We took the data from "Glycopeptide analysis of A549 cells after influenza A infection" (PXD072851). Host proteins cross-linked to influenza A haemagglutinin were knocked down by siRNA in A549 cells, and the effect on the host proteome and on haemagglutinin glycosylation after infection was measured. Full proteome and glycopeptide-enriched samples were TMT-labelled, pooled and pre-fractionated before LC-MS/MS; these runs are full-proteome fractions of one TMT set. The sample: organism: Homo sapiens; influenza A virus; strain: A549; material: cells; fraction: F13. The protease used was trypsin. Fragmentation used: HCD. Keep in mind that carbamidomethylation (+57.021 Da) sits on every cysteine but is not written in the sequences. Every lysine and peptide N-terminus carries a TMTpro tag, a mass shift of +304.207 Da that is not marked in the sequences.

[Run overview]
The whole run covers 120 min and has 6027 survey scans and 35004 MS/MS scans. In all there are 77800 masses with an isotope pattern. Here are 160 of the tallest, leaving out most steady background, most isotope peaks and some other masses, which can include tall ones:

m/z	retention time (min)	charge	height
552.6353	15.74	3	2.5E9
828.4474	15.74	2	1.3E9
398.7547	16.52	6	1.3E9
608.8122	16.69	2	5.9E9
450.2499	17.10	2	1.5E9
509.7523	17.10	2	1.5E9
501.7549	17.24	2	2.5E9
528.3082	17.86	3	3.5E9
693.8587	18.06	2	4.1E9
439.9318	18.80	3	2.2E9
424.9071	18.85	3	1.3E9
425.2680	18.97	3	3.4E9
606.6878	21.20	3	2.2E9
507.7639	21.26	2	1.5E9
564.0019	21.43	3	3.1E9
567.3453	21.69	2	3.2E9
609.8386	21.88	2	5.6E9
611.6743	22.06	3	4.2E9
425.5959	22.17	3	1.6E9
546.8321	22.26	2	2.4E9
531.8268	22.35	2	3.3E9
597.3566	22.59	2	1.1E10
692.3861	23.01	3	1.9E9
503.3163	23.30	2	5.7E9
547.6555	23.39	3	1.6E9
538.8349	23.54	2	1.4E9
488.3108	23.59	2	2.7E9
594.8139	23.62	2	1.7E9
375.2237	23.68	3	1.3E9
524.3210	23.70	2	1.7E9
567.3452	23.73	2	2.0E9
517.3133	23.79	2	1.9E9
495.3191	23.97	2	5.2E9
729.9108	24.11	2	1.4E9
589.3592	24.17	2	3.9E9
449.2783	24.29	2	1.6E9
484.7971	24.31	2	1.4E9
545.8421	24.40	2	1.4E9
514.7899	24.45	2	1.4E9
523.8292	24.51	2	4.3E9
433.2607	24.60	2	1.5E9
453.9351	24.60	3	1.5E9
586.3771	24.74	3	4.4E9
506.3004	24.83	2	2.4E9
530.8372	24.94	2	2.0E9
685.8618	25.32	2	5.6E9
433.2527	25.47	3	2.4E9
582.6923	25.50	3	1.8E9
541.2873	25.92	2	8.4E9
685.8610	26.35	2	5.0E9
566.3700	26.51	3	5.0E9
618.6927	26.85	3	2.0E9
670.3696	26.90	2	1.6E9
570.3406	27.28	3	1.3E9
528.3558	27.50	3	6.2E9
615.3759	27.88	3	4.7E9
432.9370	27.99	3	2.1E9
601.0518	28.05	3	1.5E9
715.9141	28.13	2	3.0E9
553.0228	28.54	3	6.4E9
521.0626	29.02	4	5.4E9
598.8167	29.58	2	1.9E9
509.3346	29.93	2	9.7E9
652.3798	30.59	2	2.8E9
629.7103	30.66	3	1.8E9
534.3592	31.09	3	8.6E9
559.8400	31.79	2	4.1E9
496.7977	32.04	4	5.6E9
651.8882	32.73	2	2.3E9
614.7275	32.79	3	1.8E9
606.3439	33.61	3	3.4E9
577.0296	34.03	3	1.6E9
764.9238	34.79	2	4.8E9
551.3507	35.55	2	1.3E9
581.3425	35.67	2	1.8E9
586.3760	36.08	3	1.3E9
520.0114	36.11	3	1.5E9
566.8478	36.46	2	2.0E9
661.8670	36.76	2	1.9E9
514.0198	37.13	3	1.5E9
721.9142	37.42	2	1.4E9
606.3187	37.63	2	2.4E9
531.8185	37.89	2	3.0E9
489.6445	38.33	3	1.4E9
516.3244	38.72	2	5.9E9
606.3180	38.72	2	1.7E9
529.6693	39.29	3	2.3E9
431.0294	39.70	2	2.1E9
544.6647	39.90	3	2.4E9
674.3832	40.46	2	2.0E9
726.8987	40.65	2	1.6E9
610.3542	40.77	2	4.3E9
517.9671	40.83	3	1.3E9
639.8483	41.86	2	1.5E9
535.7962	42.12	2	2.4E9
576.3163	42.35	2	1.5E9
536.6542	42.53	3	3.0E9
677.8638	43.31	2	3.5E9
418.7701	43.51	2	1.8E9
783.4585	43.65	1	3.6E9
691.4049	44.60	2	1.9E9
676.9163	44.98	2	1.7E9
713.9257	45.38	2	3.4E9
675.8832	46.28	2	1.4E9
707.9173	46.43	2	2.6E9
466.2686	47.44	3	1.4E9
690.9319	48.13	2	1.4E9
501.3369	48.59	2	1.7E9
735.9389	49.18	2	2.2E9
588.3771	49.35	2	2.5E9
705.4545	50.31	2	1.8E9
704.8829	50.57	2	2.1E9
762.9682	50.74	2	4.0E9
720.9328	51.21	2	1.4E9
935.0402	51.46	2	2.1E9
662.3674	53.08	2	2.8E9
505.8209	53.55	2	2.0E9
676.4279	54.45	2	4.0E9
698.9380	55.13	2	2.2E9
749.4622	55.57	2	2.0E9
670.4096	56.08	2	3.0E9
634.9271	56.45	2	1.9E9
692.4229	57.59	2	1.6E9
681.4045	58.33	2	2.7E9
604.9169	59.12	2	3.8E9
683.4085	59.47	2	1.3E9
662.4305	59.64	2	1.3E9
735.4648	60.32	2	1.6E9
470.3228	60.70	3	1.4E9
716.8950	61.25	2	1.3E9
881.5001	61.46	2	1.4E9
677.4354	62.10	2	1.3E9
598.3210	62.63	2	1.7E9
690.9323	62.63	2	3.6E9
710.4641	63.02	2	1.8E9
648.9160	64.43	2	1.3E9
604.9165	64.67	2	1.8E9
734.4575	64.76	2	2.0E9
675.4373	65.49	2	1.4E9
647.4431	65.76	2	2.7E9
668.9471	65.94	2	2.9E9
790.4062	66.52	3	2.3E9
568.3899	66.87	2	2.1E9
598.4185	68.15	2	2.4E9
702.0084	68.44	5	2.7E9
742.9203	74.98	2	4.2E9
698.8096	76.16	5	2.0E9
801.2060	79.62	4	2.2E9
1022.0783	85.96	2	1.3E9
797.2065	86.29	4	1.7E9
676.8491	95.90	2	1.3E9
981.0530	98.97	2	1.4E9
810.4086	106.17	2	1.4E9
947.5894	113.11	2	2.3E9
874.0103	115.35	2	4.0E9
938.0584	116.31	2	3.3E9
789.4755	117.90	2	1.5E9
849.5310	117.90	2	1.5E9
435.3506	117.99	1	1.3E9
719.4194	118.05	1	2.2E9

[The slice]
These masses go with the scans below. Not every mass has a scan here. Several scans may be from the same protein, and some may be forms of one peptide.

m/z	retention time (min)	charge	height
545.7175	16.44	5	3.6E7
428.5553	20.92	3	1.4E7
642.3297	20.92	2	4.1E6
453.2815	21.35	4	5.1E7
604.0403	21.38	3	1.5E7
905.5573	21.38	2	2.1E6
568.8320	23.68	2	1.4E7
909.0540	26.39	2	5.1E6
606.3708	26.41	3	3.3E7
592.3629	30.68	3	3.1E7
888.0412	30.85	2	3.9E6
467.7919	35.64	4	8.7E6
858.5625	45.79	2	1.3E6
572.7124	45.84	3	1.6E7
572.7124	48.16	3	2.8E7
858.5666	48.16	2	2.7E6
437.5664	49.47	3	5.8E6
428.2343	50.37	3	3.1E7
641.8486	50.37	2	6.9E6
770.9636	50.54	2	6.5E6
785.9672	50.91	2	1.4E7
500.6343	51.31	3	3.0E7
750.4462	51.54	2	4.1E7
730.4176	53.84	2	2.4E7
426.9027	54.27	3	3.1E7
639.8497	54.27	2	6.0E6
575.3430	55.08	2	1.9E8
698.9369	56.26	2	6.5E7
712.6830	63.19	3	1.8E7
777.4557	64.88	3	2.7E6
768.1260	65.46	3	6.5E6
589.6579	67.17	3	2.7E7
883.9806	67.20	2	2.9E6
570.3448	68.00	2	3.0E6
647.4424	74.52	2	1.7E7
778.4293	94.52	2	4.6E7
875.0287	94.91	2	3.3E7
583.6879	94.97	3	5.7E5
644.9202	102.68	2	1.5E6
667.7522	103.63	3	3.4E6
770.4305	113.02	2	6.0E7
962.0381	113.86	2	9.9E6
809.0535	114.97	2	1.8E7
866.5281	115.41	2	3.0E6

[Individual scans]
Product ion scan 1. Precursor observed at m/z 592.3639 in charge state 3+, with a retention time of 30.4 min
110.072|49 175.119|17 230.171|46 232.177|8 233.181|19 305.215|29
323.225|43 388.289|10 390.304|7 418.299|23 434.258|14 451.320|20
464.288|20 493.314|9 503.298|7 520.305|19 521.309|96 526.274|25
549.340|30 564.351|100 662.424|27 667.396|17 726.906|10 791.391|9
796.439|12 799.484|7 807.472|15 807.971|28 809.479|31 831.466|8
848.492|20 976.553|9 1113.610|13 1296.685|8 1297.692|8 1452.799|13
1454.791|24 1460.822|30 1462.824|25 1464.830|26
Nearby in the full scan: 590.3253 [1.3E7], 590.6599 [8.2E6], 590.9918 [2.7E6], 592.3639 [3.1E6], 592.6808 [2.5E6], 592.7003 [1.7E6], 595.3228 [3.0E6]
Potential peptides:
1) EKIESEK: possible, 45%
2) EKLESEK: possible, 45%
From: Alpha-parvin (PARVA, Q9NVD7) (or a close relative)
Matched peaks under the best match: 451.320 -> y1; 667.396 -> y3; 796.439 -> y4; 434.258 -> b1; 305.215 -> tag ion

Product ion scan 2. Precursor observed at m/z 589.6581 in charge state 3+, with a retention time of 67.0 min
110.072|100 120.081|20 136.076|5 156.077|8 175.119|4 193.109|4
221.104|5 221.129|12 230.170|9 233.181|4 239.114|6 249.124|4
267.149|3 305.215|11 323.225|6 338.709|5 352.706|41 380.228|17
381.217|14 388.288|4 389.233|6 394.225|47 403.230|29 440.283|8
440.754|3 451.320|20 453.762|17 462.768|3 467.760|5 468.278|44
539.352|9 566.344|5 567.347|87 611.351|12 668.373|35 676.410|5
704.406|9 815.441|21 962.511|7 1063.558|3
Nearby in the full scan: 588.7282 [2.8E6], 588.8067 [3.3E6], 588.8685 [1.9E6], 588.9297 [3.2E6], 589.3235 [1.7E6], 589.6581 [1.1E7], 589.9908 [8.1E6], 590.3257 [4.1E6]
Potential peptides:
1) YVHTFFGCK: confident, 99%
From: Sulfhydryl oxidase 2 (QSOX2, Q6ZRP7)
Matched peaks: 451.320 -> y1; 611.351 -> y2; 668.373 -> y3; 815.441 -> y4; 962.511 -> y5; 1063.558 -> y6; 468.278 -> b1; 567.347 -> b2; 704.406 -> b3; 352.706 -> b3²⁺; 403.230 -> b4²⁺; 394.225 -> b4-H2O²⁺; 467.760 -> b5-H2O²⁺; 440.283 -> a1; 539.352 -> a2; 676.410 -> a3; 221.104 -> internal HT-H2O; 221.129 -> internal TF-CO; 239.114 -> internal HT; 249.124 -> internal TF; 110.072 -> H immonium; 120.081 -> F immonium; 136.076 -> Y immonium; 305.215 -> tag ion

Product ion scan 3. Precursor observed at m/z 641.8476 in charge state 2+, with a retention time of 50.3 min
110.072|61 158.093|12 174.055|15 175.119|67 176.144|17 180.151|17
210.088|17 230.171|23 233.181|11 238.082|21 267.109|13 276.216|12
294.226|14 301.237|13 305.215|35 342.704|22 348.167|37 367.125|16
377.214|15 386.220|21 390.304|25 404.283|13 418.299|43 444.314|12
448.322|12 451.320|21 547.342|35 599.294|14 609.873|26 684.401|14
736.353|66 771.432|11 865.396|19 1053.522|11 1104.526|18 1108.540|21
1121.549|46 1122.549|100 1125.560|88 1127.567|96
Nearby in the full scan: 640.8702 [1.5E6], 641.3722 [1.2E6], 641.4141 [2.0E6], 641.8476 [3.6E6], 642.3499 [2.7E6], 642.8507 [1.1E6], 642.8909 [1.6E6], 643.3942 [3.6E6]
Potential peptides:
1) IEHSFW(kyn)R: probable, 90%
From: DNA damage-binding protein 1 (DDB1, Q16531)
Matched peaks: 175.119 -> y1; 599.294 -> y4; 736.353 -> y5; 865.396 -> y6; 418.299 -> b1; 547.342 -> b2; 684.401 -> b3; 771.432 -> b4; 386.220 -> b4²⁺; 158.093 -> y1-NH3; 348.167 -> y2-NH3; 377.214 -> b4-H2O²⁺; 390.304 -> a1; 110.072 -> H immonium; 305.215 -> tag ion

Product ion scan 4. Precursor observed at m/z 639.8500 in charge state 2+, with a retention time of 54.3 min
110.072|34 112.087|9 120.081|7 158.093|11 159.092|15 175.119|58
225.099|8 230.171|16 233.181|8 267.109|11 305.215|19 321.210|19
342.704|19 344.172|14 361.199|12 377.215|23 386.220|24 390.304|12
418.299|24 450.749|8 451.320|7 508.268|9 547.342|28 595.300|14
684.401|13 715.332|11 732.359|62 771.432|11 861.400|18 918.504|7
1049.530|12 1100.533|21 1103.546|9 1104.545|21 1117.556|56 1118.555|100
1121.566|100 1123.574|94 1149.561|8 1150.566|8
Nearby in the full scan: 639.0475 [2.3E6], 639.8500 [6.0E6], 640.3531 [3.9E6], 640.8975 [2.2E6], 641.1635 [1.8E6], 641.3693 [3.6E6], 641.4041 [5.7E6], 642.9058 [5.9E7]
Compared with scan 3, the neutral mass is about 4.00 Da lighter. Recurring here: that scan's b1, b2, b3, b4, b4²⁺ and y1. Moved by the same mass: that scan's y4 to 595.300, y5 to 732.359, y6 to 861.400.
Potential peptides:
1) IEHSFWR: confident, 99%
From: DNA damage-binding protein 1 (DDB1, Q16531)
Matched peaks: 175.119 -> y1; 361.199 -> y2; 508.268 -> y3; 595.300 -> y4; 732.359 -> y5; 861.400 -> y6; 418.299 -> b1; 547.342 -> b2; 684.401 -> b3; 771.432 -> b4; 386.220 -> b4²⁺; 918.504 -> b5; 158.093 -> y1-NH3; 344.172 -> y2-NH3; 715.332 -> y5-NH3; 377.215 -> b4-H2O²⁺; 450.749 -> b5-H2O²⁺; 390.304 -> a1; 225.099 -> internal HS; 267.109 -> internal EH; 110.072 -> H immonium; 112.087 -> R-NH3 immonium; 120.081 -> F immonium; 159.092 -> W immonium; 305.215 -> tag ion

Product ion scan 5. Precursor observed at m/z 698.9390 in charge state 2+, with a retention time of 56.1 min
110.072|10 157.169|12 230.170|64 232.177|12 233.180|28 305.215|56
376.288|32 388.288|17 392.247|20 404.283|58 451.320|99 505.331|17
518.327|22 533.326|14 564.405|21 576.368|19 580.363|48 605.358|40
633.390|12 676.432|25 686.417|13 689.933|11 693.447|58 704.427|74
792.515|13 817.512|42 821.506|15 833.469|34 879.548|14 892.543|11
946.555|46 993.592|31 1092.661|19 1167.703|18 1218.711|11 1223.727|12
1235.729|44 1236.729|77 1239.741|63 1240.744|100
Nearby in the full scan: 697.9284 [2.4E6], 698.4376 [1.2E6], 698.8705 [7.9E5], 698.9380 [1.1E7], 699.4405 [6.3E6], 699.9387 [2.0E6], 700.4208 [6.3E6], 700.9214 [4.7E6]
Potential peptides:
1) SLAGAELK: confident, 98%
From: Sulfhydryl oxidase 2 (QSOX2, Q6ZRP7)
Matched peaks: 451.320 -> y1; 564.405 -> y2; 693.447 -> y3; 821.506 -> y5; 892.543 -> y6; 392.247 -> b1; 505.331 -> b2; 576.368 -> b3; 633.390 -> b4; 704.427 -> b5; 833.469 -> b6; 946.555 -> b7; 686.417 -> b5-H2O; 676.432 -> a5; 689.933 -> p-H2O²⁺; 305.215 -> tag ion
Apparently also in the isolation window: VNSVIEK, 2+, precursor 698.94. Ions: 518.327 -> b2; 580.363 -> y2; 605.358 -> b3; 792.515 -> y4; 817.512 -> b5; 879.548 -> y5; 993.592 -> y6

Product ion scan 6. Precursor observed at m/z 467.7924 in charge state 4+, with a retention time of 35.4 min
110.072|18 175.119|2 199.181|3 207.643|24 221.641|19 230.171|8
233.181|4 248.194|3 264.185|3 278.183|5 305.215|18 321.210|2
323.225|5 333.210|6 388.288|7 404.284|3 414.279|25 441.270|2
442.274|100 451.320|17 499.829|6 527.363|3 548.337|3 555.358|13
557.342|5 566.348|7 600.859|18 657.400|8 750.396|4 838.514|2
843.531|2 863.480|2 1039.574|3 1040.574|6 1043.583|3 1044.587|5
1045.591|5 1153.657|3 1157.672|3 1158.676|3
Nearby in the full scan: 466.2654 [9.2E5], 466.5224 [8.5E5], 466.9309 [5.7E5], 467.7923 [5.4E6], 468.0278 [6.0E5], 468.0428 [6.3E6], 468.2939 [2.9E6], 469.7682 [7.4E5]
Potential peptides:
1) HILSDKDK: confident, 99%
From: Protein GPR107 (GPR107, Q5VW38)
Matched peaks: 451.320 -> y1; 566.348 -> y2; 499.829 -> y3²⁺; 557.342 -> y4²⁺; 600.859 -> y5²⁺; 657.400 -> y6²⁺; 442.274 -> b1; 221.641 -> b1²⁺; 555.358 -> b2; 278.183 -> b2²⁺; 548.337 -> y2-H2O; 414.279 -> a1; 527.363 -> a2; 750.396 -> internal SDKD; 110.072 -> H immonium; 305.215 -> tag ion

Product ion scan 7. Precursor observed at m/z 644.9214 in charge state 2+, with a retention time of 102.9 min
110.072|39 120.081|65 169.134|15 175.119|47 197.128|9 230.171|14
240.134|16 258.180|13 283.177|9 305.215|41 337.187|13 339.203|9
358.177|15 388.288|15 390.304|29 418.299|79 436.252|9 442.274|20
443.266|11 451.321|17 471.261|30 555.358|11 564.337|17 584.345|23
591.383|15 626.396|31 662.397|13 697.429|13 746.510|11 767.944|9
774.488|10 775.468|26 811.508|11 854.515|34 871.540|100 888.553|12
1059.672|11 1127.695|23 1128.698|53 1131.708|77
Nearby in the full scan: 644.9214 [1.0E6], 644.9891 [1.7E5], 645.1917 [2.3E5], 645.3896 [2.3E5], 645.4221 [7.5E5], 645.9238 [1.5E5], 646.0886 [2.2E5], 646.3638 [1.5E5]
Potential peptides:
1) LPPYIILR: confident, 99%
From: Pogo transposable element with KRAB domain (POGK, Q9P215)
Matched peaks: 175.119 -> y1; 774.488 -> y6; 871.540 -> y7; 418.299 -> b1; 775.468 -> b4; 888.553 -> b5; 854.515 -> y7-NH3; 390.304 -> a1; 358.177 -> internal PPY; 471.261 -> internal PPYI; 584.345 -> internal PPYII; 697.429 -> internal PPYIIL; 305.215 -> tag ion

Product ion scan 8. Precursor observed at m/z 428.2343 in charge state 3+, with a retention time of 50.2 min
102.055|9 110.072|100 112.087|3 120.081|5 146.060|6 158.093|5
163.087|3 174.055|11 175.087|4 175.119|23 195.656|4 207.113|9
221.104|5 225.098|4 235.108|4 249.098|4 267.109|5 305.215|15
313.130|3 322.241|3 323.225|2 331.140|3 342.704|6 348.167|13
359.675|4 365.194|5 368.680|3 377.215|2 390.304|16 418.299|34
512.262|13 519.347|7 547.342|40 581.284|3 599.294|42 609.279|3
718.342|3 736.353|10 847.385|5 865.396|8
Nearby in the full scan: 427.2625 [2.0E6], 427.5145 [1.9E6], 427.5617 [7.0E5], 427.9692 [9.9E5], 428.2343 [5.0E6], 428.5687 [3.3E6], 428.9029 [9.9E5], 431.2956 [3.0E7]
The same neutral mass as scan 3, in a different charge state and at about the same time. Shared peaks include scan 3's b1, b2, y1, y4, y5 and y6.
Potential peptides:
1) IEHSFW(kyn)R: probable, 90%
From: DNA damage-binding protein 1 (DDB1, Q16531)
Matched peaks: 175.119 -> y1; 365.194 -> y2; 512.262 -> y3; 599.294 -> y4; 736.353 -> y5; 368.680 -> y5²⁺; 865.396 -> y6; 418.299 -> b1; 547.342 -> b2; 342.704 -> b3²⁺; 158.093 -> y1-NH3; 348.167 -> y2-NH3; 581.284 -> y4-H2O; 718.342 -> y5-H2O; 359.675 -> y5-H2O²⁺; 847.385 -> y6-H2O; 377.215 -> b4-H2O²⁺; 390.304 -> a1; 519.347 -> a2; 207.113 -> internal SF-CO; 225.098 -> internal HS; 235.108 -> internal SF; 249.098 -> internal EH-H2O; 267.109 -> internal EH; 102.055 -> E immonium; 110.072 -> H immonium; 112.087 -> R-NH3 immonium; 120.081 -> F immonium; 305.215 -> tag ion

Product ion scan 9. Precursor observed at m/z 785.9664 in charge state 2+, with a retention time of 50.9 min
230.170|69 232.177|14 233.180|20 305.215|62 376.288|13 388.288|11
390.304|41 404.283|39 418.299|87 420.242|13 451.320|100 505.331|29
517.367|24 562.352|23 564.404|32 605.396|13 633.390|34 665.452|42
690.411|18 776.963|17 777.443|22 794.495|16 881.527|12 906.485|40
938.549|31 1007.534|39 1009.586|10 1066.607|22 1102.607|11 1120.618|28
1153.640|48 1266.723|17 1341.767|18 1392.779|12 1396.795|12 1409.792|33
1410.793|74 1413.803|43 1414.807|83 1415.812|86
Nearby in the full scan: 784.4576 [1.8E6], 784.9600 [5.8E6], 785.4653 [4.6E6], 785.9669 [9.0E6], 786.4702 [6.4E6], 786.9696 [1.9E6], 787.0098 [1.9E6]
Potential peptides:
1) LSGAGSETLK: confident, 99%
From: Iron-sulfur cluster transfer protein NUBPL (NUBPL, Q8TB37)
Matched peaks: 451.320 -> y1; 564.404 -> y2; 665.452 -> y3; 794.495 -> y4; 881.527 -> y5; 938.549 -> y6; 1009.586 -> y7; 1066.607 -> y8; 1153.640 -> y9; 418.299 -> b1; 505.331 -> b2; 562.352 -> b3; 633.390 -> b4; 690.411 -> b5; 777.443 -> b6; 906.485 -> b7; 1007.534 -> b8; 1120.618 -> b9; 1102.607 -> b9-H2O; 390.304 -> a1; 605.396 -> a4; 776.963 -> p-H2O²⁺; 305.215 -> tag ion

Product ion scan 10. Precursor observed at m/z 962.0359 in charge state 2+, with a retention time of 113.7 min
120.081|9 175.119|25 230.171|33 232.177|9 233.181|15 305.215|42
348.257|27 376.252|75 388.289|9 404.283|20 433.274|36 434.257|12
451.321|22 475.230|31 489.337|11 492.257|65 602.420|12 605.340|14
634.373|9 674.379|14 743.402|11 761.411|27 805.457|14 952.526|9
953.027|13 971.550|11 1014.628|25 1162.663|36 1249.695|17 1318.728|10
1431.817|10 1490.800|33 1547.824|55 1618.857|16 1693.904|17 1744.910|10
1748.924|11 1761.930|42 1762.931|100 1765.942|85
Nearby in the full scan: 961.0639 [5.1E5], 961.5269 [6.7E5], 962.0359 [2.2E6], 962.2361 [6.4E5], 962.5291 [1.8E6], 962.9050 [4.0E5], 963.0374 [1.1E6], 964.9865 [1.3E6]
Potential peptides:
1) AGPGSSPLFSLLPGYR: confident, 99%
From: Nonsense-mediated mRNA decay factor SMG9 (SMG9, Q9H0W8)
Matched peaks: 175.119 -> y1; 492.257 -> y4; 605.340 -> y5; 805.457 -> y7; 952.526 -> y8; 1162.663 -> y10; 1249.695 -> y11; 1490.800 -> y14; 1547.824 -> y15; 376.252 -> b1; 433.274 -> b2; 674.379 -> b5; 761.411 -> b6; 971.550 -> b8; 1318.728 -> b11; 1431.817 -> b12; 475.230 -> y4-NH3; 743.402 -> b6-H2O; 348.257 -> a1; 953.027 -> p-H2O²⁺; 120.081 -> F immonium; 305.215 -> tag ion

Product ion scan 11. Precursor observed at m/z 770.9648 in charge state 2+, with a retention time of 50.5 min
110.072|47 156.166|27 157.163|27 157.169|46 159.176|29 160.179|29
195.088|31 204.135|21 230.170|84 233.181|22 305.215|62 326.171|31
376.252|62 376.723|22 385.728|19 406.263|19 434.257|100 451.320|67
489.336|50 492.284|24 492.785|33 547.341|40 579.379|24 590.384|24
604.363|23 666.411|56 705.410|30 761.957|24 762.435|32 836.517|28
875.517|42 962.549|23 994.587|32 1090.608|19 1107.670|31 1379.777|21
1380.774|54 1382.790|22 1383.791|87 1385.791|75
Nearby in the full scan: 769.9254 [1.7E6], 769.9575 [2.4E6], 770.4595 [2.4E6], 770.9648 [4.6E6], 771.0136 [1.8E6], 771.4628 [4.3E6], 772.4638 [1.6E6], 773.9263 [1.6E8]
Potential peptides:
1) ELGTGLSQK: confident, 99%
From: DNA topoisomerase 2-binding protein 1 (TOPBP1, Q92547)
Matched peaks: 451.320 -> y1; 579.379 -> y2; 666.411 -> y3; 836.517 -> y5; 994.587 -> y7; 1107.670 -> y8; 434.257 -> b1; 547.341 -> b2; 604.363 -> b3; 705.410 -> b4; 762.435 -> b5; 875.517 -> b6; 962.549 -> b7; 1090.608 -> b8; 406.263 -> a1; 761.957 -> p-H2O²⁺; 305.215 -> tag ion

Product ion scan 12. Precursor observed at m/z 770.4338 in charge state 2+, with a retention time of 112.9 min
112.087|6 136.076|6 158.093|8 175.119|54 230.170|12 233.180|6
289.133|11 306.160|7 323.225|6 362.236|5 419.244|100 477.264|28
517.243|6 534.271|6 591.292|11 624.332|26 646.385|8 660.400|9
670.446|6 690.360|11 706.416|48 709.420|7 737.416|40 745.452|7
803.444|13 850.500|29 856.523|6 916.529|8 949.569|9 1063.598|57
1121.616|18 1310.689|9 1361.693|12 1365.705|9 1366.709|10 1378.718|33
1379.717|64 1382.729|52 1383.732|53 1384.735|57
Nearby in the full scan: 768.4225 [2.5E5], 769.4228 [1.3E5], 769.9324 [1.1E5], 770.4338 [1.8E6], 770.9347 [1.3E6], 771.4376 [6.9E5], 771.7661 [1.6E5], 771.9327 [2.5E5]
Potential peptides:
1) GDFILVGDLMR: confident, 99%
From: DNA damage-binding protein 1 (DDB1, Q16531)
Matched peaks: 175.119 -> y1; 306.160 -> y2; 419.244 -> y3; 534.271 -> y4; 591.292 -> y5; 690.360 -> y6; 803.444 -> y7; 916.529 -> y8; 1063.598 -> y9; 362.236 -> b1; 477.264 -> b2; 624.332 -> b3; 737.416 -> b4; 850.500 -> b5; 949.569 -> b6; 1121.616 -> b8; 158.093 -> y1-NH3; 289.133 -> y2-NH3; 517.243 -> y4-NH3; 709.420 -> a4; 112.087 -> R-NH3 immonium

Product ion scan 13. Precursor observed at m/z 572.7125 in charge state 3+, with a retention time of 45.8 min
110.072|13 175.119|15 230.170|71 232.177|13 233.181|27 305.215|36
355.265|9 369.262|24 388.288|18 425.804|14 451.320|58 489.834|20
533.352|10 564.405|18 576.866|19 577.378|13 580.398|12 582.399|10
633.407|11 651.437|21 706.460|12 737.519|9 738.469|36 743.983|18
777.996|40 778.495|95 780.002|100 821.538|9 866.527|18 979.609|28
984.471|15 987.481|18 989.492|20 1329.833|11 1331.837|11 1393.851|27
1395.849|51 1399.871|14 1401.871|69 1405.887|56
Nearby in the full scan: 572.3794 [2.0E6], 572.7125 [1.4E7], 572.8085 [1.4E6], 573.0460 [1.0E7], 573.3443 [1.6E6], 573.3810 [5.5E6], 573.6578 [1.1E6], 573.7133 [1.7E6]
Potential peptides:
1) KLQSSLK: confident, 99%
From: Transcription factor BTF3 homolog 4 (BTF3L4, Q96K17)
Matched peaks: 451.320 -> y1; 564.405 -> y2; 651.437 -> y3; 738.469 -> y4; 866.527 -> y5; 979.609 -> y6; 737.519 -> b1; 369.262 -> b1²⁺; 425.804 -> b2²⁺; 489.834 -> b3²⁺; 533.352 -> b4²⁺; 576.866 -> b5²⁺; 633.407 -> b6²⁺; 305.215 -> tag ion

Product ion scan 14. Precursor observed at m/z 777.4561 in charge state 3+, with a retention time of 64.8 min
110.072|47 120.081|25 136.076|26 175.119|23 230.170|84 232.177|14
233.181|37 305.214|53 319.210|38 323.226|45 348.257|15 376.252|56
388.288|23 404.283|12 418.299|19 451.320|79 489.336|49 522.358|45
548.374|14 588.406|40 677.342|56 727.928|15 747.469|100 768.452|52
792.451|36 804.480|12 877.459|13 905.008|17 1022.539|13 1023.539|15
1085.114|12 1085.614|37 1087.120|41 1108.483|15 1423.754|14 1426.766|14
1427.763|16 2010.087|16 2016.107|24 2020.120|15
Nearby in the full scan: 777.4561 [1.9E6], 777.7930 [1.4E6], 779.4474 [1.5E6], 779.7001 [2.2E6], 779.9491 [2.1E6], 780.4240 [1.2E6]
Potential peptides:
1) ALVSEW(diox)KEPQAK: probable, 90%
From: DNA damage-binding protein 1 (DDB1, Q16531)
Matched peaks: 451.320 -> y1; 522.358 -> y2; 747.469 -> y4; 376.252 -> b1; 489.336 -> b2; 588.406 -> b3; 804.480 -> b5; 727.928 -> b7²⁺; 792.451 -> b8²⁺; 905.008 -> b10²⁺; 348.257 -> a1; 305.214 -> tag ion

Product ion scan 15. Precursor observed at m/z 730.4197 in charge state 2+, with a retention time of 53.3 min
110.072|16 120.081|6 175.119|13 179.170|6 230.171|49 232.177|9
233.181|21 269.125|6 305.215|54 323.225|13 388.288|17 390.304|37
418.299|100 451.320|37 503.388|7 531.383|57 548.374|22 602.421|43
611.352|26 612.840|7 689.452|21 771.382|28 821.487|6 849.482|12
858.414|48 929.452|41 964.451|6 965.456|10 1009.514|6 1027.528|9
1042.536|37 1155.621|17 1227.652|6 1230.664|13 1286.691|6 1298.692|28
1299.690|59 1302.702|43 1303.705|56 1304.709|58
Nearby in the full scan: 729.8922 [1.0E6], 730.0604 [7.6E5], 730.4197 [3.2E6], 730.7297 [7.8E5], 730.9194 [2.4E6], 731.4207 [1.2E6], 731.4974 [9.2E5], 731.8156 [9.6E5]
Potential peptides:
1) LLASCCK: confident, 99%
From: Syntaxin-binding protein 3 (STXBP3, O00186)
Matched peaks: 451.320 -> y1; 611.352 -> y2; 771.382 -> y3; 858.414 -> y4; 929.452 -> y5; 1042.536 -> y6; 418.299 -> b1; 531.383 -> b2; 602.421 -> b3; 689.452 -> b4; 849.482 -> b5; 1009.514 -> b6; 390.304 -> a1; 503.388 -> a2; 821.487 -> a5; 305.215 -> tag ion

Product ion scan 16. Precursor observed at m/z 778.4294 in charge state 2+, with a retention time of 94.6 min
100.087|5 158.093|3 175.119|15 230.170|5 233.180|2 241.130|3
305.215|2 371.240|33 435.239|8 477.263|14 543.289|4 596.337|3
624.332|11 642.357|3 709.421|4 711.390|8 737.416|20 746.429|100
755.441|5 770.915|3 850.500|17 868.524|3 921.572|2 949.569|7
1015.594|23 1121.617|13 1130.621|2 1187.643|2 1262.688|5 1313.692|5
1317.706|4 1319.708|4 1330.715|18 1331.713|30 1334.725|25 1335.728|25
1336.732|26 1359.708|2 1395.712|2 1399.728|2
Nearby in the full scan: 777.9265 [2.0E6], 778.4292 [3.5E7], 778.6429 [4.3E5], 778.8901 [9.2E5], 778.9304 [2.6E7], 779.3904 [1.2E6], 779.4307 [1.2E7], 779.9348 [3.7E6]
Against scan 12, this peptide measures about 15.99 Da heavier. Recurring here: scan 12's b2, b3, b4, b5, b6, b8 and y1. Shifted by that mass: scan 12's y3 to 435.239.
Potential peptides:
1) GDFILVGDLM(ox)R: confident, 99%
From: DNA damage-binding protein 1 (DDB1, Q16531)
Matched peaks: 175.119 -> y1; 435.239 -> y3; 477.263 -> b2; 624.332 -> b3; 737.416 -> b4; 850.500 -> b5; 949.569 -> b6; 1121.617 -> b8; 158.093 -> y1-NH3; 371.240 -> y3-CH4SO; 543.289 -> y5-CH4SO; 642.357 -> y6-CH4SO; 755.441 -> y7-CH4SO; 868.524 -> y8-CH4SO; 1015.594 -> y9-CH4SO; 1130.621 -> y10-CH4SO; 596.337 -> a3; 709.421 -> a4; 921.572 -> a6; 746.429 -> p-CH4SO²⁺; 305.215 -> tag ion

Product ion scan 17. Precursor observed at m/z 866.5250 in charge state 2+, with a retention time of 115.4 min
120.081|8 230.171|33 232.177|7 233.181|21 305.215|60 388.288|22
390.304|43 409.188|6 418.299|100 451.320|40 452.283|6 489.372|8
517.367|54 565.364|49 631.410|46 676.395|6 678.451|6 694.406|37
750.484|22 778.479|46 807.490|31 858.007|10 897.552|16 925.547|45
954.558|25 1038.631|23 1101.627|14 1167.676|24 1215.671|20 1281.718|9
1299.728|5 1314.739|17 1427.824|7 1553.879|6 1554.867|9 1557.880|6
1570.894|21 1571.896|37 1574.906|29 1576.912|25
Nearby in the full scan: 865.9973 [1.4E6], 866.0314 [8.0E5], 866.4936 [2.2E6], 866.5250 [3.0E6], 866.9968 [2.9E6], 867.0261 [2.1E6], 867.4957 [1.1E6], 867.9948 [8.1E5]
Potential peptides:
1) LVNFFLENK: probable, 90%
From: FHF complex subunit HOOK interacting protein 2A (FHIP2A, Q5W0V3)
Matched peaks: 451.320 -> y1; 565.364 -> y2; 694.406 -> y3; 807.490 -> y4; 954.558 -> y5; 1101.627 -> y6; 1215.671 -> y7; 1314.739 -> y8; 418.299 -> b1; 517.367 -> b2; 631.410 -> b3; 778.479 -> b4; 925.547 -> b5; 1038.631 -> b6; 1167.676 -> b7; 1281.718 -> b8; 676.395 -> y3-H2O; 390.304 -> a1; 489.372 -> a2; 750.484 -> a4; 897.552 -> a5; 858.007 -> p-NH3²⁺; 409.188 -> internal NFF; 120.081 -> F immonium; 305.215 -> tag ion

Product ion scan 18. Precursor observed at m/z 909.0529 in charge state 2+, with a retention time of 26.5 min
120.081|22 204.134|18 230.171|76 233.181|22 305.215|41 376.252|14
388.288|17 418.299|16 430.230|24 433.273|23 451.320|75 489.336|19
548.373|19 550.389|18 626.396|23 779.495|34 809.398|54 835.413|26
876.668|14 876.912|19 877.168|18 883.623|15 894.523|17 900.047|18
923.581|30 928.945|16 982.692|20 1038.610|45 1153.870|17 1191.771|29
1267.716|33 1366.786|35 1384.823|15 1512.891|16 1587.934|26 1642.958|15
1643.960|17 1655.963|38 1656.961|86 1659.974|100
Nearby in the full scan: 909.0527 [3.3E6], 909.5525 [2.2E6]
Potential peptides:
1) AKDDTQVK: confident, 99%
From: UDP-glucose:glycoprotein glucosyltransferase 1 (UGGT1, Q9NYU2)
Matched peaks: 451.320 -> y1; 550.389 -> y2; 779.495 -> y4; 894.523 -> y5; 376.252 -> b1; 923.581 -> b3; 1038.610 -> b4; 1267.716 -> b6; 1366.786 -> b7; 900.047 -> p-H2O²⁺; 305.215 -> tag ion

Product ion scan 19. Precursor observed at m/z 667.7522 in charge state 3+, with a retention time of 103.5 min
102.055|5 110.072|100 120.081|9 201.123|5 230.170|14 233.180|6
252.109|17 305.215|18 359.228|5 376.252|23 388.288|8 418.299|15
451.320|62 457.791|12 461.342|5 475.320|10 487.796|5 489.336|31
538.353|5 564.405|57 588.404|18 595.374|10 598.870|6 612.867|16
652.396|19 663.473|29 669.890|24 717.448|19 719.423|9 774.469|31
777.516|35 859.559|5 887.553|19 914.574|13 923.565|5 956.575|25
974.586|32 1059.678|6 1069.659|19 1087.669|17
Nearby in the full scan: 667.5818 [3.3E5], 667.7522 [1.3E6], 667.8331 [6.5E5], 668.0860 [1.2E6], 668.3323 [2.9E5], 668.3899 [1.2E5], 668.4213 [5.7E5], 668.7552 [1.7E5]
Potential peptides:
1) LGIEGLSLHNVLK: confident, 99%
From: UDP-glucose:glycoprotein glucosyltransferase 1 (UGGT1, Q9NYU2)
Matched peaks: 451.320 -> y1; 564.405 -> y2; 663.473 -> y3; 777.516 -> y4; 914.574 -> y5; 457.791 -> y5²⁺; 418.299 -> b1; 475.320 -> b2; 588.404 -> b3; 717.448 -> b4; 774.469 -> b5; 887.553 -> b6; 974.586 -> b7; 1087.669 -> b8; 612.867 -> b9²⁺; 669.890 -> b10²⁺; 719.423 -> b11²⁺; 956.575 -> b7-H2O; 1069.659 -> b8-H2O; 859.559 -> a6; 1059.678 -> a8; 201.123 -> internal LS; 252.109 -> internal HN; 102.055 -> E immonium; 110.072 -> H immonium; 305.215 -> tag ion

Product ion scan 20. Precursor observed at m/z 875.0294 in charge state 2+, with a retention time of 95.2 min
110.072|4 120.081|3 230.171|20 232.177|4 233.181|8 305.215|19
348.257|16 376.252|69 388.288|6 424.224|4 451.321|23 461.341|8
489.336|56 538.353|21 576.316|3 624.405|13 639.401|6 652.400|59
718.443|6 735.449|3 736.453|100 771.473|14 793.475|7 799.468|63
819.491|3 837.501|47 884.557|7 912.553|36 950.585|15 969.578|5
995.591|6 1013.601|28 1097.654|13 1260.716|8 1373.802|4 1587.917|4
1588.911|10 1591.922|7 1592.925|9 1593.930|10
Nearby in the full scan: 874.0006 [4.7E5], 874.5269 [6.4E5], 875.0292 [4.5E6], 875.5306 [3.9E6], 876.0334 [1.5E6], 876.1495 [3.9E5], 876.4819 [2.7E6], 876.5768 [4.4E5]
Potential peptides:
1) ALYFITPTSK: confident, 99%
From: Syntaxin-binding protein 3 (STXBP3, O00186)
Matched peaks: 451.321 -> y1; 538.353 -> y2; 639.401 -> y3; 736.453 -> y4; 837.501 -> y5; 950.585 -> y6; 1097.654 -> y7; 1260.716 -> y8; 1373.802 -> y9; 376.252 -> b1; 489.336 -> b2; 652.400 -> b3; 799.468 -> b4; 912.553 -> b5; 1013.601 -> b6; 718.443 -> y4-H2O; 819.491 -> y5-H2O; 995.591 -> b6-H2O; 348.257 -> a1; 461.341 -> a2; 624.405 -> a3; 771.473 -> a4; 884.557 -> a5; 424.224 -> internal LYF; 120.081 -> F immonium; 305.215 -> tag ion

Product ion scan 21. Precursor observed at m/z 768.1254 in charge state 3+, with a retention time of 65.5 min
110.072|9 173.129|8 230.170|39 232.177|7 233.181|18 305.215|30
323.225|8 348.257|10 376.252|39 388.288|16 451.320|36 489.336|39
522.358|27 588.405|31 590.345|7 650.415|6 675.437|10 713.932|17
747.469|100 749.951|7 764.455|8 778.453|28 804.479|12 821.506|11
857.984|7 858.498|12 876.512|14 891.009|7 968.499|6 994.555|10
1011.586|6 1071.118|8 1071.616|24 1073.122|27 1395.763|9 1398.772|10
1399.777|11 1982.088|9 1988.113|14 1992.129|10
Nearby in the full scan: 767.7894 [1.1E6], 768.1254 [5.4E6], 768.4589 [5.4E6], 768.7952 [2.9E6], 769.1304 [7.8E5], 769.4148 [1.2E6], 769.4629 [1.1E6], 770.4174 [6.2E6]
Relative to scan 14, the neutral mass is about 27.99 Da lighter. Shared peaks include scan 14's b1, b2, b3, b5, y1, y2 and y4. Shifted by that mass, divided by the ion's charge: that scan's b7²⁺ to 713.932, b8²⁺ to 778.453, b10²⁺ to 891.009.
Potential peptides:
1) ALVSEW(kyn)KEPQAK: probable, 90%
From: DNA damage-binding protein 1 (DDB1, Q16531)
Matched peaks: 451.320 -> y1; 522.358 -> y2; 650.415 -> y3; 747.469 -> y4; 876.512 -> y5; 749.951 -> y7²⁺; 857.984 -> y9²⁺; 376.252 -> b1; 489.336 -> b2; 588.405 -> b3; 675.437 -> b4; 804.479 -> b5; 994.555 -> b6; 713.932 -> b7²⁺; 778.453 -> b8²⁺; 891.009 -> b10²⁺; 858.498 -> y5-H2O; 348.257 -> a1; 305.215 -> tag ion

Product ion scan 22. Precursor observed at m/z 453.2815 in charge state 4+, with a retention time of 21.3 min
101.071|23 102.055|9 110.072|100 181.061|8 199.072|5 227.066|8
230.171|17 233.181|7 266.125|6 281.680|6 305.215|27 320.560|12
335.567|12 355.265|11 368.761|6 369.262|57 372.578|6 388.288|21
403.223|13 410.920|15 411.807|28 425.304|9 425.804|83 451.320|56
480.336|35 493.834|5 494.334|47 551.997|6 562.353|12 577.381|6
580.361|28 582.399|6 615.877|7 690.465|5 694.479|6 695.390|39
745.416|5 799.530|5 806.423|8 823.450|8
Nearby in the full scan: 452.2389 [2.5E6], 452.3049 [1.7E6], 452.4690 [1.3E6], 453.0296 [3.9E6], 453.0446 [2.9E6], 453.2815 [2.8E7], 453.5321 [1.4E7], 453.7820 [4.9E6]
Potential peptides:
1) KLHQDEK: confident, 99%
From: Septin-6 (SEPTIN6, Q14141)
Matched peaks: 451.320 -> y1; 580.361 -> y2; 695.390 -> y3; 823.450 -> y4; 369.262 -> b1²⁺; 425.804 -> b2²⁺; 494.334 -> b3²⁺; 372.578 -> b4³⁺; 615.877 -> b5²⁺; 410.920 -> b5³⁺; 562.353 -> y2-H2O; 281.680 -> y2-H2O²⁺; 806.423 -> y4-NH3; 403.223 -> y4-H2O²⁺; 266.125 -> internal HQ; 101.071 -> Q immonium; 102.055 -> E immonium; 110.072 -> H immonium; 305.215 -> tag ion

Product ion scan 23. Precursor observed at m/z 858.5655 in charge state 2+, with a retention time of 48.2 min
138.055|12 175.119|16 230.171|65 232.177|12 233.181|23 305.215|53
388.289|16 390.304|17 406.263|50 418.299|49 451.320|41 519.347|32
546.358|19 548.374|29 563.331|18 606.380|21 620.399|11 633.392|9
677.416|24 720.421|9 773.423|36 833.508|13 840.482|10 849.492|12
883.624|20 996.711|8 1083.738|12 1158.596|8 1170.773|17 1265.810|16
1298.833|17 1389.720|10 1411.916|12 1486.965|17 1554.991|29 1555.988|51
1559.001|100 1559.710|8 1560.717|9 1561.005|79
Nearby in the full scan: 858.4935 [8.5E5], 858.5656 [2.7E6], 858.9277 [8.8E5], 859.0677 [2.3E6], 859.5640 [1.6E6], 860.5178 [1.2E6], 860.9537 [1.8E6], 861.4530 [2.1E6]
Potential peptides:
1) LQSSLKK: confident, 99%
From: Transcription factor BTF3 homolog 4 (BTF3L4, Q96K17)
Matched peaks: 451.320 -> y1; 883.624 -> y2; 996.711 -> y3; 1083.738 -> y4; 1170.773 -> y5; 1298.833 -> y6; 418.299 -> b1; 546.358 -> b2; 633.392 -> b3; 720.421 -> b4; 833.508 -> b5; 1265.810 -> b6; 390.304 -> a1; 305.215 -> tag ion

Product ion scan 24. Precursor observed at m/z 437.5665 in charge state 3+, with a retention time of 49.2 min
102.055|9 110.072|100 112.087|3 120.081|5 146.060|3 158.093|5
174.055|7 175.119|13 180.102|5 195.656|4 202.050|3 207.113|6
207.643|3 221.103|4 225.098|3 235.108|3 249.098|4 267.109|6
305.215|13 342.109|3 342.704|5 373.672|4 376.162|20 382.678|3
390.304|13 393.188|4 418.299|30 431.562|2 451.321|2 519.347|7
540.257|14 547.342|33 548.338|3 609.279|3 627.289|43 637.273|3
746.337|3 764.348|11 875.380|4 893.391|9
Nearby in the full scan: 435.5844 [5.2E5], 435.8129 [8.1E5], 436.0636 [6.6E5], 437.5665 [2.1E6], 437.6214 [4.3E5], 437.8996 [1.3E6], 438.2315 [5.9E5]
Against scan 4, the neutral mass is about 31.99 Da heavier. Recurring here: scan 4's b1, b2 and y1. Shifted by that mass: scan 4's y2 to 393.188, y3 to 540.257, y4 to 627.289, y5 to 764.348, y6 to 893.391.
Potential peptides:
1) IEHSFW(diox)R: probable, 90%
From: DNA damage-binding protein 1 (DDB1, Q16531)
Matched peaks: 175.119 -> y1; 393.188 -> y2; 540.257 -> y3; 627.289 -> y4; 764.348 -> y5; 382.678 -> y5²⁺; 893.391 -> y6; 418.299 -> b1; 547.342 -> b2; 342.704 -> b3²⁺; 158.093 -> y1-NH3; 376.162 -> y2-NH3; 609.279 -> y4-H2O; 746.337 -> y5-H2O; 373.672 -> y5-H2O²⁺; 875.380 -> y6-H2O; 390.304 -> a1; 519.347 -> a2; 431.562 -> p-H2O³⁺; 207.113 -> internal SF-CO; 225.098 -> internal HS; 235.108 -> internal SF; 249.098 -> internal EH-H2O; 267.109 -> internal EH; 102.055 -> E immonium; 110.072 -> H immonium; 112.087 -> R-NH3 immonium; 120.081 -> F immonium; 305.215 -> tag ion

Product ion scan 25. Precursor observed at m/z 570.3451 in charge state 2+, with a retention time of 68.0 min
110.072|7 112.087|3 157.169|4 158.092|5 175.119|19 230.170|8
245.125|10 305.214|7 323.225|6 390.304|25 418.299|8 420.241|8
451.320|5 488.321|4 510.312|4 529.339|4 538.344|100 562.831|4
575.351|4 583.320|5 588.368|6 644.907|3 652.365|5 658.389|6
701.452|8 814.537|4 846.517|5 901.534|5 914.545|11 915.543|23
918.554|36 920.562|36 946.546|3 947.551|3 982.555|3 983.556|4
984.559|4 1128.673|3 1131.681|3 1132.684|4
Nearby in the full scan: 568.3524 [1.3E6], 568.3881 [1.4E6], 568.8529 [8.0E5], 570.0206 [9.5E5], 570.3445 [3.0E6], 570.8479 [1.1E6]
Potential peptides:
1) IM(ox)SLLSR: confident, 98%
From: DNA topoisomerase 2-binding protein 1 (TOPBP1, Q92547)
Matched peaks: 175.119 -> y1; 488.321 -> y4; 575.351 -> y5; 418.299 -> b1; 652.365 -> b3; 158.092 -> y1-NH3; 245.125 -> y2-NH3; 658.389 -> y6-CH4SO; 588.368 -> b3-CH4SO; 701.452 -> b4-CH4SO; 814.537 -> b5-CH4SO; 947.551 -> b6-H2O; 390.304 -> a1; 538.344 -> p-CH4SO²⁺; 112.087 -> R-NH3 immonium; 305.214 -> tag ion

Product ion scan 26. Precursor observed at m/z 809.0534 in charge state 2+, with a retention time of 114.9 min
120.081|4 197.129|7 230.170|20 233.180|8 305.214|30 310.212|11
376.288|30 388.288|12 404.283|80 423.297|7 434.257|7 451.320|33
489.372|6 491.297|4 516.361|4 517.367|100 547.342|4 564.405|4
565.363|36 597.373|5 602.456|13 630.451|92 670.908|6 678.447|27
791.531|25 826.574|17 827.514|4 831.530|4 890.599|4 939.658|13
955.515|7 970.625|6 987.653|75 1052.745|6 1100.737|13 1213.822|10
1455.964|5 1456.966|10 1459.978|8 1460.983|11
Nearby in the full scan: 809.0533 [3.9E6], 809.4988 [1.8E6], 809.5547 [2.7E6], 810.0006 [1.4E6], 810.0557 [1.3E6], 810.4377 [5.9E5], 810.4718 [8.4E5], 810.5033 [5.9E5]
Potential peptides:
1) VLLPVLLNK: confident, 99%
From: Syntaxin-binding protein 3 (STXBP3, O00186)
Matched peaks: 451.320 -> y1; 565.363 -> y2; 678.447 -> y3; 791.531 -> y4; 890.599 -> y5; 987.653 -> y6; 1100.737 -> y7; 1213.822 -> y8; 404.283 -> b1; 517.367 -> b2; 630.451 -> b3; 826.574 -> b5; 939.658 -> b6; 1052.745 -> b7; 970.625 -> y6-NH3; 376.288 -> a1; 489.372 -> a2; 602.456 -> a3; 197.129 -> internal PV; 310.212 -> internal LPV; 423.297 -> internal LLPV; 305.214 -> tag ion

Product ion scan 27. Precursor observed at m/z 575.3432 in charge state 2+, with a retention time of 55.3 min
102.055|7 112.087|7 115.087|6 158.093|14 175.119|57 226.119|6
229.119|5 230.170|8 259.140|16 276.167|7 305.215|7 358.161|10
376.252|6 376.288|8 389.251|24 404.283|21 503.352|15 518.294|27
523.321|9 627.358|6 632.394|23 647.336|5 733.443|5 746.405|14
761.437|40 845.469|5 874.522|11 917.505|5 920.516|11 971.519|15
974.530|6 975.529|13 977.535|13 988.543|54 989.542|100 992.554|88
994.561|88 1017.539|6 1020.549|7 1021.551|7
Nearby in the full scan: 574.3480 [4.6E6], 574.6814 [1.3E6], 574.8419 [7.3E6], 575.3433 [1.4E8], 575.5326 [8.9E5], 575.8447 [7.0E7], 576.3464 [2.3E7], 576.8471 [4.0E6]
Potential peptides:
1) VVEELTR: confident, 99%
From: DNA damage-binding protein 1 (DDB1, Q16531) (or a close relative)
Matched peaks: 175.119 -> y1; 276.167 -> y2; 389.251 -> y3; 518.294 -> y4; 647.336 -> y5; 746.405 -> y6; 404.283 -> b1; 503.352 -> b2; 632.394 -> b3; 761.437 -> b4; 874.522 -> b5; 158.093 -> y1-NH3; 259.140 -> y2-NH3; 376.288 -> a1; 733.443 -> a4; 358.161 -> internal VEE; 102.055 -> E immonium; 112.087 -> R-NH3 immonium; 305.215 -> tag ion

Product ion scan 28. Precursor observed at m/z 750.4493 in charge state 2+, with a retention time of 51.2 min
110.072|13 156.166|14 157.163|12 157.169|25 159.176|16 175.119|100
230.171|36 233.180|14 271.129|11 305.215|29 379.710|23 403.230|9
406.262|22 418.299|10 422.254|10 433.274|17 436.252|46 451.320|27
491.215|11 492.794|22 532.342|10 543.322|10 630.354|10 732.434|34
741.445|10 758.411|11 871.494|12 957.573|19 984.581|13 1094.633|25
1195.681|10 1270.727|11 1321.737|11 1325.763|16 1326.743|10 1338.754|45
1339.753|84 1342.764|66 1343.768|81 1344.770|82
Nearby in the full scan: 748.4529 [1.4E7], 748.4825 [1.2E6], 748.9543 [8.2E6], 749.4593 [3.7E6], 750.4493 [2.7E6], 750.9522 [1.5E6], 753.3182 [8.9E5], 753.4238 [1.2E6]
Potential peptides:
1) THSQLLIIDR: confident, 99%
From: Syntaxin-binding protein 3 (STXBP3, O00186)
Matched peaks: 175.119 -> y1; 403.230 -> y3; 957.573 -> y8; 1094.633 -> y9; 406.262 -> b1; 543.322 -> b2; 630.354 -> b3; 758.411 -> b4; 871.494 -> b5; 436.252 -> b5²⁺; 984.581 -> b6; 492.794 -> b6²⁺; 741.445 -> p-H2O²⁺; 110.072 -> H immonium; 305.215 -> tag ion

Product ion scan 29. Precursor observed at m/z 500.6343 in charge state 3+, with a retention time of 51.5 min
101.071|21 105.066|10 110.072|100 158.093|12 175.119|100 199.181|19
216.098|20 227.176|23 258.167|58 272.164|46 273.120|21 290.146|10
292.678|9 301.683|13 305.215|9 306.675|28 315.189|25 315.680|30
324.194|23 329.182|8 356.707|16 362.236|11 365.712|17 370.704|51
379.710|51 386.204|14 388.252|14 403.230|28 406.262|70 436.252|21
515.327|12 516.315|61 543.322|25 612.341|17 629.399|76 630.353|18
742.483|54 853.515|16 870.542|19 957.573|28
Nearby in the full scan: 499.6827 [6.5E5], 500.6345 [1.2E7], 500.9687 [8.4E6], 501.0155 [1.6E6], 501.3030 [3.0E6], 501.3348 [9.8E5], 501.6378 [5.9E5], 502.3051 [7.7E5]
Same neutral mass as scan 28, in a different charge state and at about the same time. Shared peaks include scan 28's b1, b2, b3, b5²⁺, y1, y3 and y8.
Potential peptides:
1) THSQLLIIDR: confident, 99%
From: Syntaxin-binding protein 3 (STXBP3, O00186)
Matched peaks: 175.119 -> y1; 290.146 -> y2; 403.230 -> y3; 516.315 -> y4; 629.399 -> y5; 742.483 -> y6; 870.542 -> y7; 957.573 -> y8; 406.262 -> b1; 543.322 -> b2; 272.164 -> b2²⁺; 630.353 -> b3; 315.680 -> b3²⁺; 379.710 -> b4²⁺; 436.252 -> b5²⁺; 158.093 -> y1-NH3; 273.120 -> y2-NH3; 386.204 -> y3-NH3; 853.515 -> y7-NH3; 612.341 -> b3-H2O; 306.675 -> b3-H2O²⁺; 370.704 -> b4-H2O²⁺; 515.327 -> a2; 199.181 -> internal LL-CO; 216.098 -> internal SQ; 227.176 -> internal LL; 329.182 -> internal SQL; 101.071 -> Q immonium; 110.072 -> H immonium; 305.215 -> tag ion

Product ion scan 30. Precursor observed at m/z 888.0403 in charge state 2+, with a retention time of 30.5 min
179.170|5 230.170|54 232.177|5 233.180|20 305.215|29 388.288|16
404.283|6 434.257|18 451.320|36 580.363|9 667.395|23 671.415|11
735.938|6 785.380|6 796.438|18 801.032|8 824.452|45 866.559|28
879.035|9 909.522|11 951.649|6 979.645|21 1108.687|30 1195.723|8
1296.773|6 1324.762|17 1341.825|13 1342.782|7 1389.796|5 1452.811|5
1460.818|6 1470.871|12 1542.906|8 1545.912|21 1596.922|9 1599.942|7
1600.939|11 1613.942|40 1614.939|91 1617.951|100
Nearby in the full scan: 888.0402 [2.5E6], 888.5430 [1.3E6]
Potential peptides:
1) EKIESEK: possible, 50%
2) EKLESEK: possible, 50%
From: Alpha-parvin (PARVA, Q9NVD7) (or a close relative)
Matched peaks under the best match: 451.320 -> y1; 580.363 -> y2; 667.395 -> y3; 796.438 -> y4; 909.522 -> y5; 1341.825 -> y6; 671.415 -> y6²⁺; 434.257 -> b1; 866.559 -> b2; 979.645 -> b3; 1108.687 -> b4; 1195.723 -> b5; 1324.762 -> b6; 951.649 -> a3; 1296.773 -> a6; 879.035 -> p-H2O²⁺; 305.215 -> tag ion

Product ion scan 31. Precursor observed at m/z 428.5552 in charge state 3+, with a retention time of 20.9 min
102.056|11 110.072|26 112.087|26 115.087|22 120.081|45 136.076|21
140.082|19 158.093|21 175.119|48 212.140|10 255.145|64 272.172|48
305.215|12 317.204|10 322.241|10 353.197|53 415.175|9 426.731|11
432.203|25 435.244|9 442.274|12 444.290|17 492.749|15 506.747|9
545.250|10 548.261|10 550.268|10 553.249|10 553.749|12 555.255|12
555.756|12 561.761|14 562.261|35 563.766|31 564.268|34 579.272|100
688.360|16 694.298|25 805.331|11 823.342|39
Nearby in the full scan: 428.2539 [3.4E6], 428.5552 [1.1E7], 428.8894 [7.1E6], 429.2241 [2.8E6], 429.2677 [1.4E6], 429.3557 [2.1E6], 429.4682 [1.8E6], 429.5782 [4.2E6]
Potential peptides:
1) REDFCPR: confident, 99%
From: Nonsense-mediated mRNA decay factor SMG9 (SMG9, Q9H0W8)
Matched peaks: 175.119 -> y1; 272.172 -> y2; 432.203 -> y3; 579.272 -> y4; 694.298 -> y5; 823.342 -> y6; 353.197 -> b3²⁺; 426.731 -> b4²⁺; 506.747 -> b5²⁺; 158.093 -> y1-NH3; 255.145 -> y2-NH3; 415.175 -> y3-NH3; 805.331 -> y6-H2O; 688.360 -> b3-NH3; 102.056 -> E immonium; 112.087 -> R-NH3 immonium; 120.081 -> F immonium; 305.215 -> tag ion

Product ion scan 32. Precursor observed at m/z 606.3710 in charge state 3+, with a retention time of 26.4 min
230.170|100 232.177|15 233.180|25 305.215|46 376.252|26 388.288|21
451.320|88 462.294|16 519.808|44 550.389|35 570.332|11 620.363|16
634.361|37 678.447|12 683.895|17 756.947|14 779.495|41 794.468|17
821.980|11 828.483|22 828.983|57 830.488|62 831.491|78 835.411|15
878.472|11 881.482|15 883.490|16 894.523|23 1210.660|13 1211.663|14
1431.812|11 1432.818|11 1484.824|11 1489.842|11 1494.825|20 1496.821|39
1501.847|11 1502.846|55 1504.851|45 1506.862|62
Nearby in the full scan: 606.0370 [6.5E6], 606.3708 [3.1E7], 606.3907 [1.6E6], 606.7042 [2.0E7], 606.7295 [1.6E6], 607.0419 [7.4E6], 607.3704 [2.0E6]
Same neutral mass as scan 18, at another charge and at about the same time. Recurring here: that scan's b1, y1, y2, y4 and y5.
Potential peptides:
1) AKDDTQVK: confident, 99%
From: UDP-glucose:glycoprotein glucosyltransferase 1 (UGGT1, Q9NYU2)
Matched peaks: 451.320 -> y1; 550.389 -> y2; 678.447 -> y3; 779.495 -> y4; 894.523 -> y5; 376.252 -> b1; 462.294 -> b3²⁺; 519.808 -> b4²⁺; 570.332 -> b5²⁺; 634.361 -> b6²⁺; 683.895 -> b7²⁺; 305.215 -> tag ion

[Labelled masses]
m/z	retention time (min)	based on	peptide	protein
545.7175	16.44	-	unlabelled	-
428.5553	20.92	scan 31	REDFCPR	SMG9
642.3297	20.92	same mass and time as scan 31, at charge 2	REDFCPR	SMG9
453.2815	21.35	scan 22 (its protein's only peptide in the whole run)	KLHQDEK	SEPTIN6 (rests on one peptide)
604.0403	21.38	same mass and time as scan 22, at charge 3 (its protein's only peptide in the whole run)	KLHQDEK	SEPTIN6 (rests on one peptide)
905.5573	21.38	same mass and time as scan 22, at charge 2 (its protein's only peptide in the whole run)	KLHQDEK	SEPTIN6 (rests on one peptide)
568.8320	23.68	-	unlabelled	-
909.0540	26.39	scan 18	AKDDTQVK	UGGT1
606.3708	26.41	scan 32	AKDDTQVK	UGGT1
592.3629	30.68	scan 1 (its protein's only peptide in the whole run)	EKIESEK (I or L uncertain)	PARVA (or a close relative) (rests on one peptide)
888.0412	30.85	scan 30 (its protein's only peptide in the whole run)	EKIESEK (I or L uncertain)	PARVA (or a close relative) (rests on one peptide)
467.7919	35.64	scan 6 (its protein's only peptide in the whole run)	HILSDKDK	GPR107 (rests on one peptide)
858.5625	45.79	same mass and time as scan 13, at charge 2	KLQSSLK	BTF3L4
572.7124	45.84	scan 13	KLQSSLK	BTF3L4
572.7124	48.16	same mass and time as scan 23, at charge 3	LQSSLKK	BTF3L4
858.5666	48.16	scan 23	LQSSLKK	BTF3L4
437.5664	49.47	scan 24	IEHSFW(diox)R	DDB1
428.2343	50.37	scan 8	IEHSFW(kyn)R	DDB1
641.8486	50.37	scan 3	IEHSFW(kyn)R	DDB1
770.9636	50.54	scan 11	ELGTGLSQK	TOPBP1
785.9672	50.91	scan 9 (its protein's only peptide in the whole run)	LSGAGSETLK	NUBPL (rests on one peptide)
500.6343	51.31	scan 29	THSQLLIIDR	STXBP3
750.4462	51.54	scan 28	THSQLLIIDR	STXBP3
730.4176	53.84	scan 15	LLASCCK	STXBP3
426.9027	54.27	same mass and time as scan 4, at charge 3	IEHSFWR	DDB1
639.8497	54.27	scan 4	IEHSFWR	DDB1
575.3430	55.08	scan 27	VVEELTR	DDB1 (or a close relative)
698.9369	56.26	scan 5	SLAGAELK	QSOX2
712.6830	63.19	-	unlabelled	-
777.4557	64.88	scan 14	ALVSEW(diox)KEPQAK	DDB1
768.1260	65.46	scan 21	ALVSEW(kyn)KEPQAK	DDB1
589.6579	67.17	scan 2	YVHTFFGCK	QSOX2
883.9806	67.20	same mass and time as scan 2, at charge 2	YVHTFFGCK	QSOX2
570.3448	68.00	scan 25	IM(ox)SLLSR	TOPBP1
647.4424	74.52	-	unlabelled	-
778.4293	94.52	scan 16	GDFILVGDLM(ox)R	DDB1
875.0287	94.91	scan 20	ALYFITPTSK	STXBP3
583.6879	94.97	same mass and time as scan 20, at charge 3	ALYFITPTSK	STXBP3
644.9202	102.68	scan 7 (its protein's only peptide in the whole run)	LPPYIILR	POGK (rests on one peptide)
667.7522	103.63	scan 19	LGIEGLSLHNVLK	UGGT1
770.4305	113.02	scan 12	GDFILVGDLMR	DDB1
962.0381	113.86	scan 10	AGPGSSPLFSLLPGYR	SMG9
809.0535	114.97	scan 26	VLLPVLLNK	STXBP3
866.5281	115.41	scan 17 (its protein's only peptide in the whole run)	LVNFFLENK	FHIP2A (rests on one peptide)

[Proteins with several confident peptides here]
- Scans 2 and 5: 2 peptides of Sulfhydryl oxidase 2 (QSOX2, Q6ZRP7). These scans cover residues 344-351 and 469-477 of its 698 residues.
- Scans 3, 4, 8, 12, 14, 16, 21, 24 and 27: 4 peptides of DNA damage-binding protein 1 (DDB1, Q16531). These scans cover residues 485-496, 918-928, 1068-1074 and 1132-1138 of its 1140 residues. 1 of the peptides could also come from a close relative.
- Scans 10 and 31: 2 peptides of Nonsense-mediated mRNA decay factor SMG9 (SMG9, Q9H0W8). These scans cover residues 376-382 and 446-461 of its 520 residues.
- Scans 11 and 25: 2 peptides of DNA topoisomerase 2-binding protein 1 (TOPBP1, Q92547). These scans cover residues 582-588 and 1498-1506 of its 1522 residues.
- Scans 13 and 23: 2 peptides of Transcription factor BTF3 homolog 4 (BTF3L4, Q96K17). These scans cover residues 38-45 of its 158 residues.
- Scans 15, 20, 26, 28 and 29: 4 peptides of Syntaxin-binding protein 3 (STXBP3, O00186). These scans cover residues 44-50, 77-86, 231-240 and 389-397 of its 592 residues.
- Scans 18, 19 and 32: 2 peptides of UDP-glucose:glycoprotein glucosyltransferase 1 (UGGT1, Q9NYU2). These scans cover residues 257-264 and 427-439 of its 1555 residues.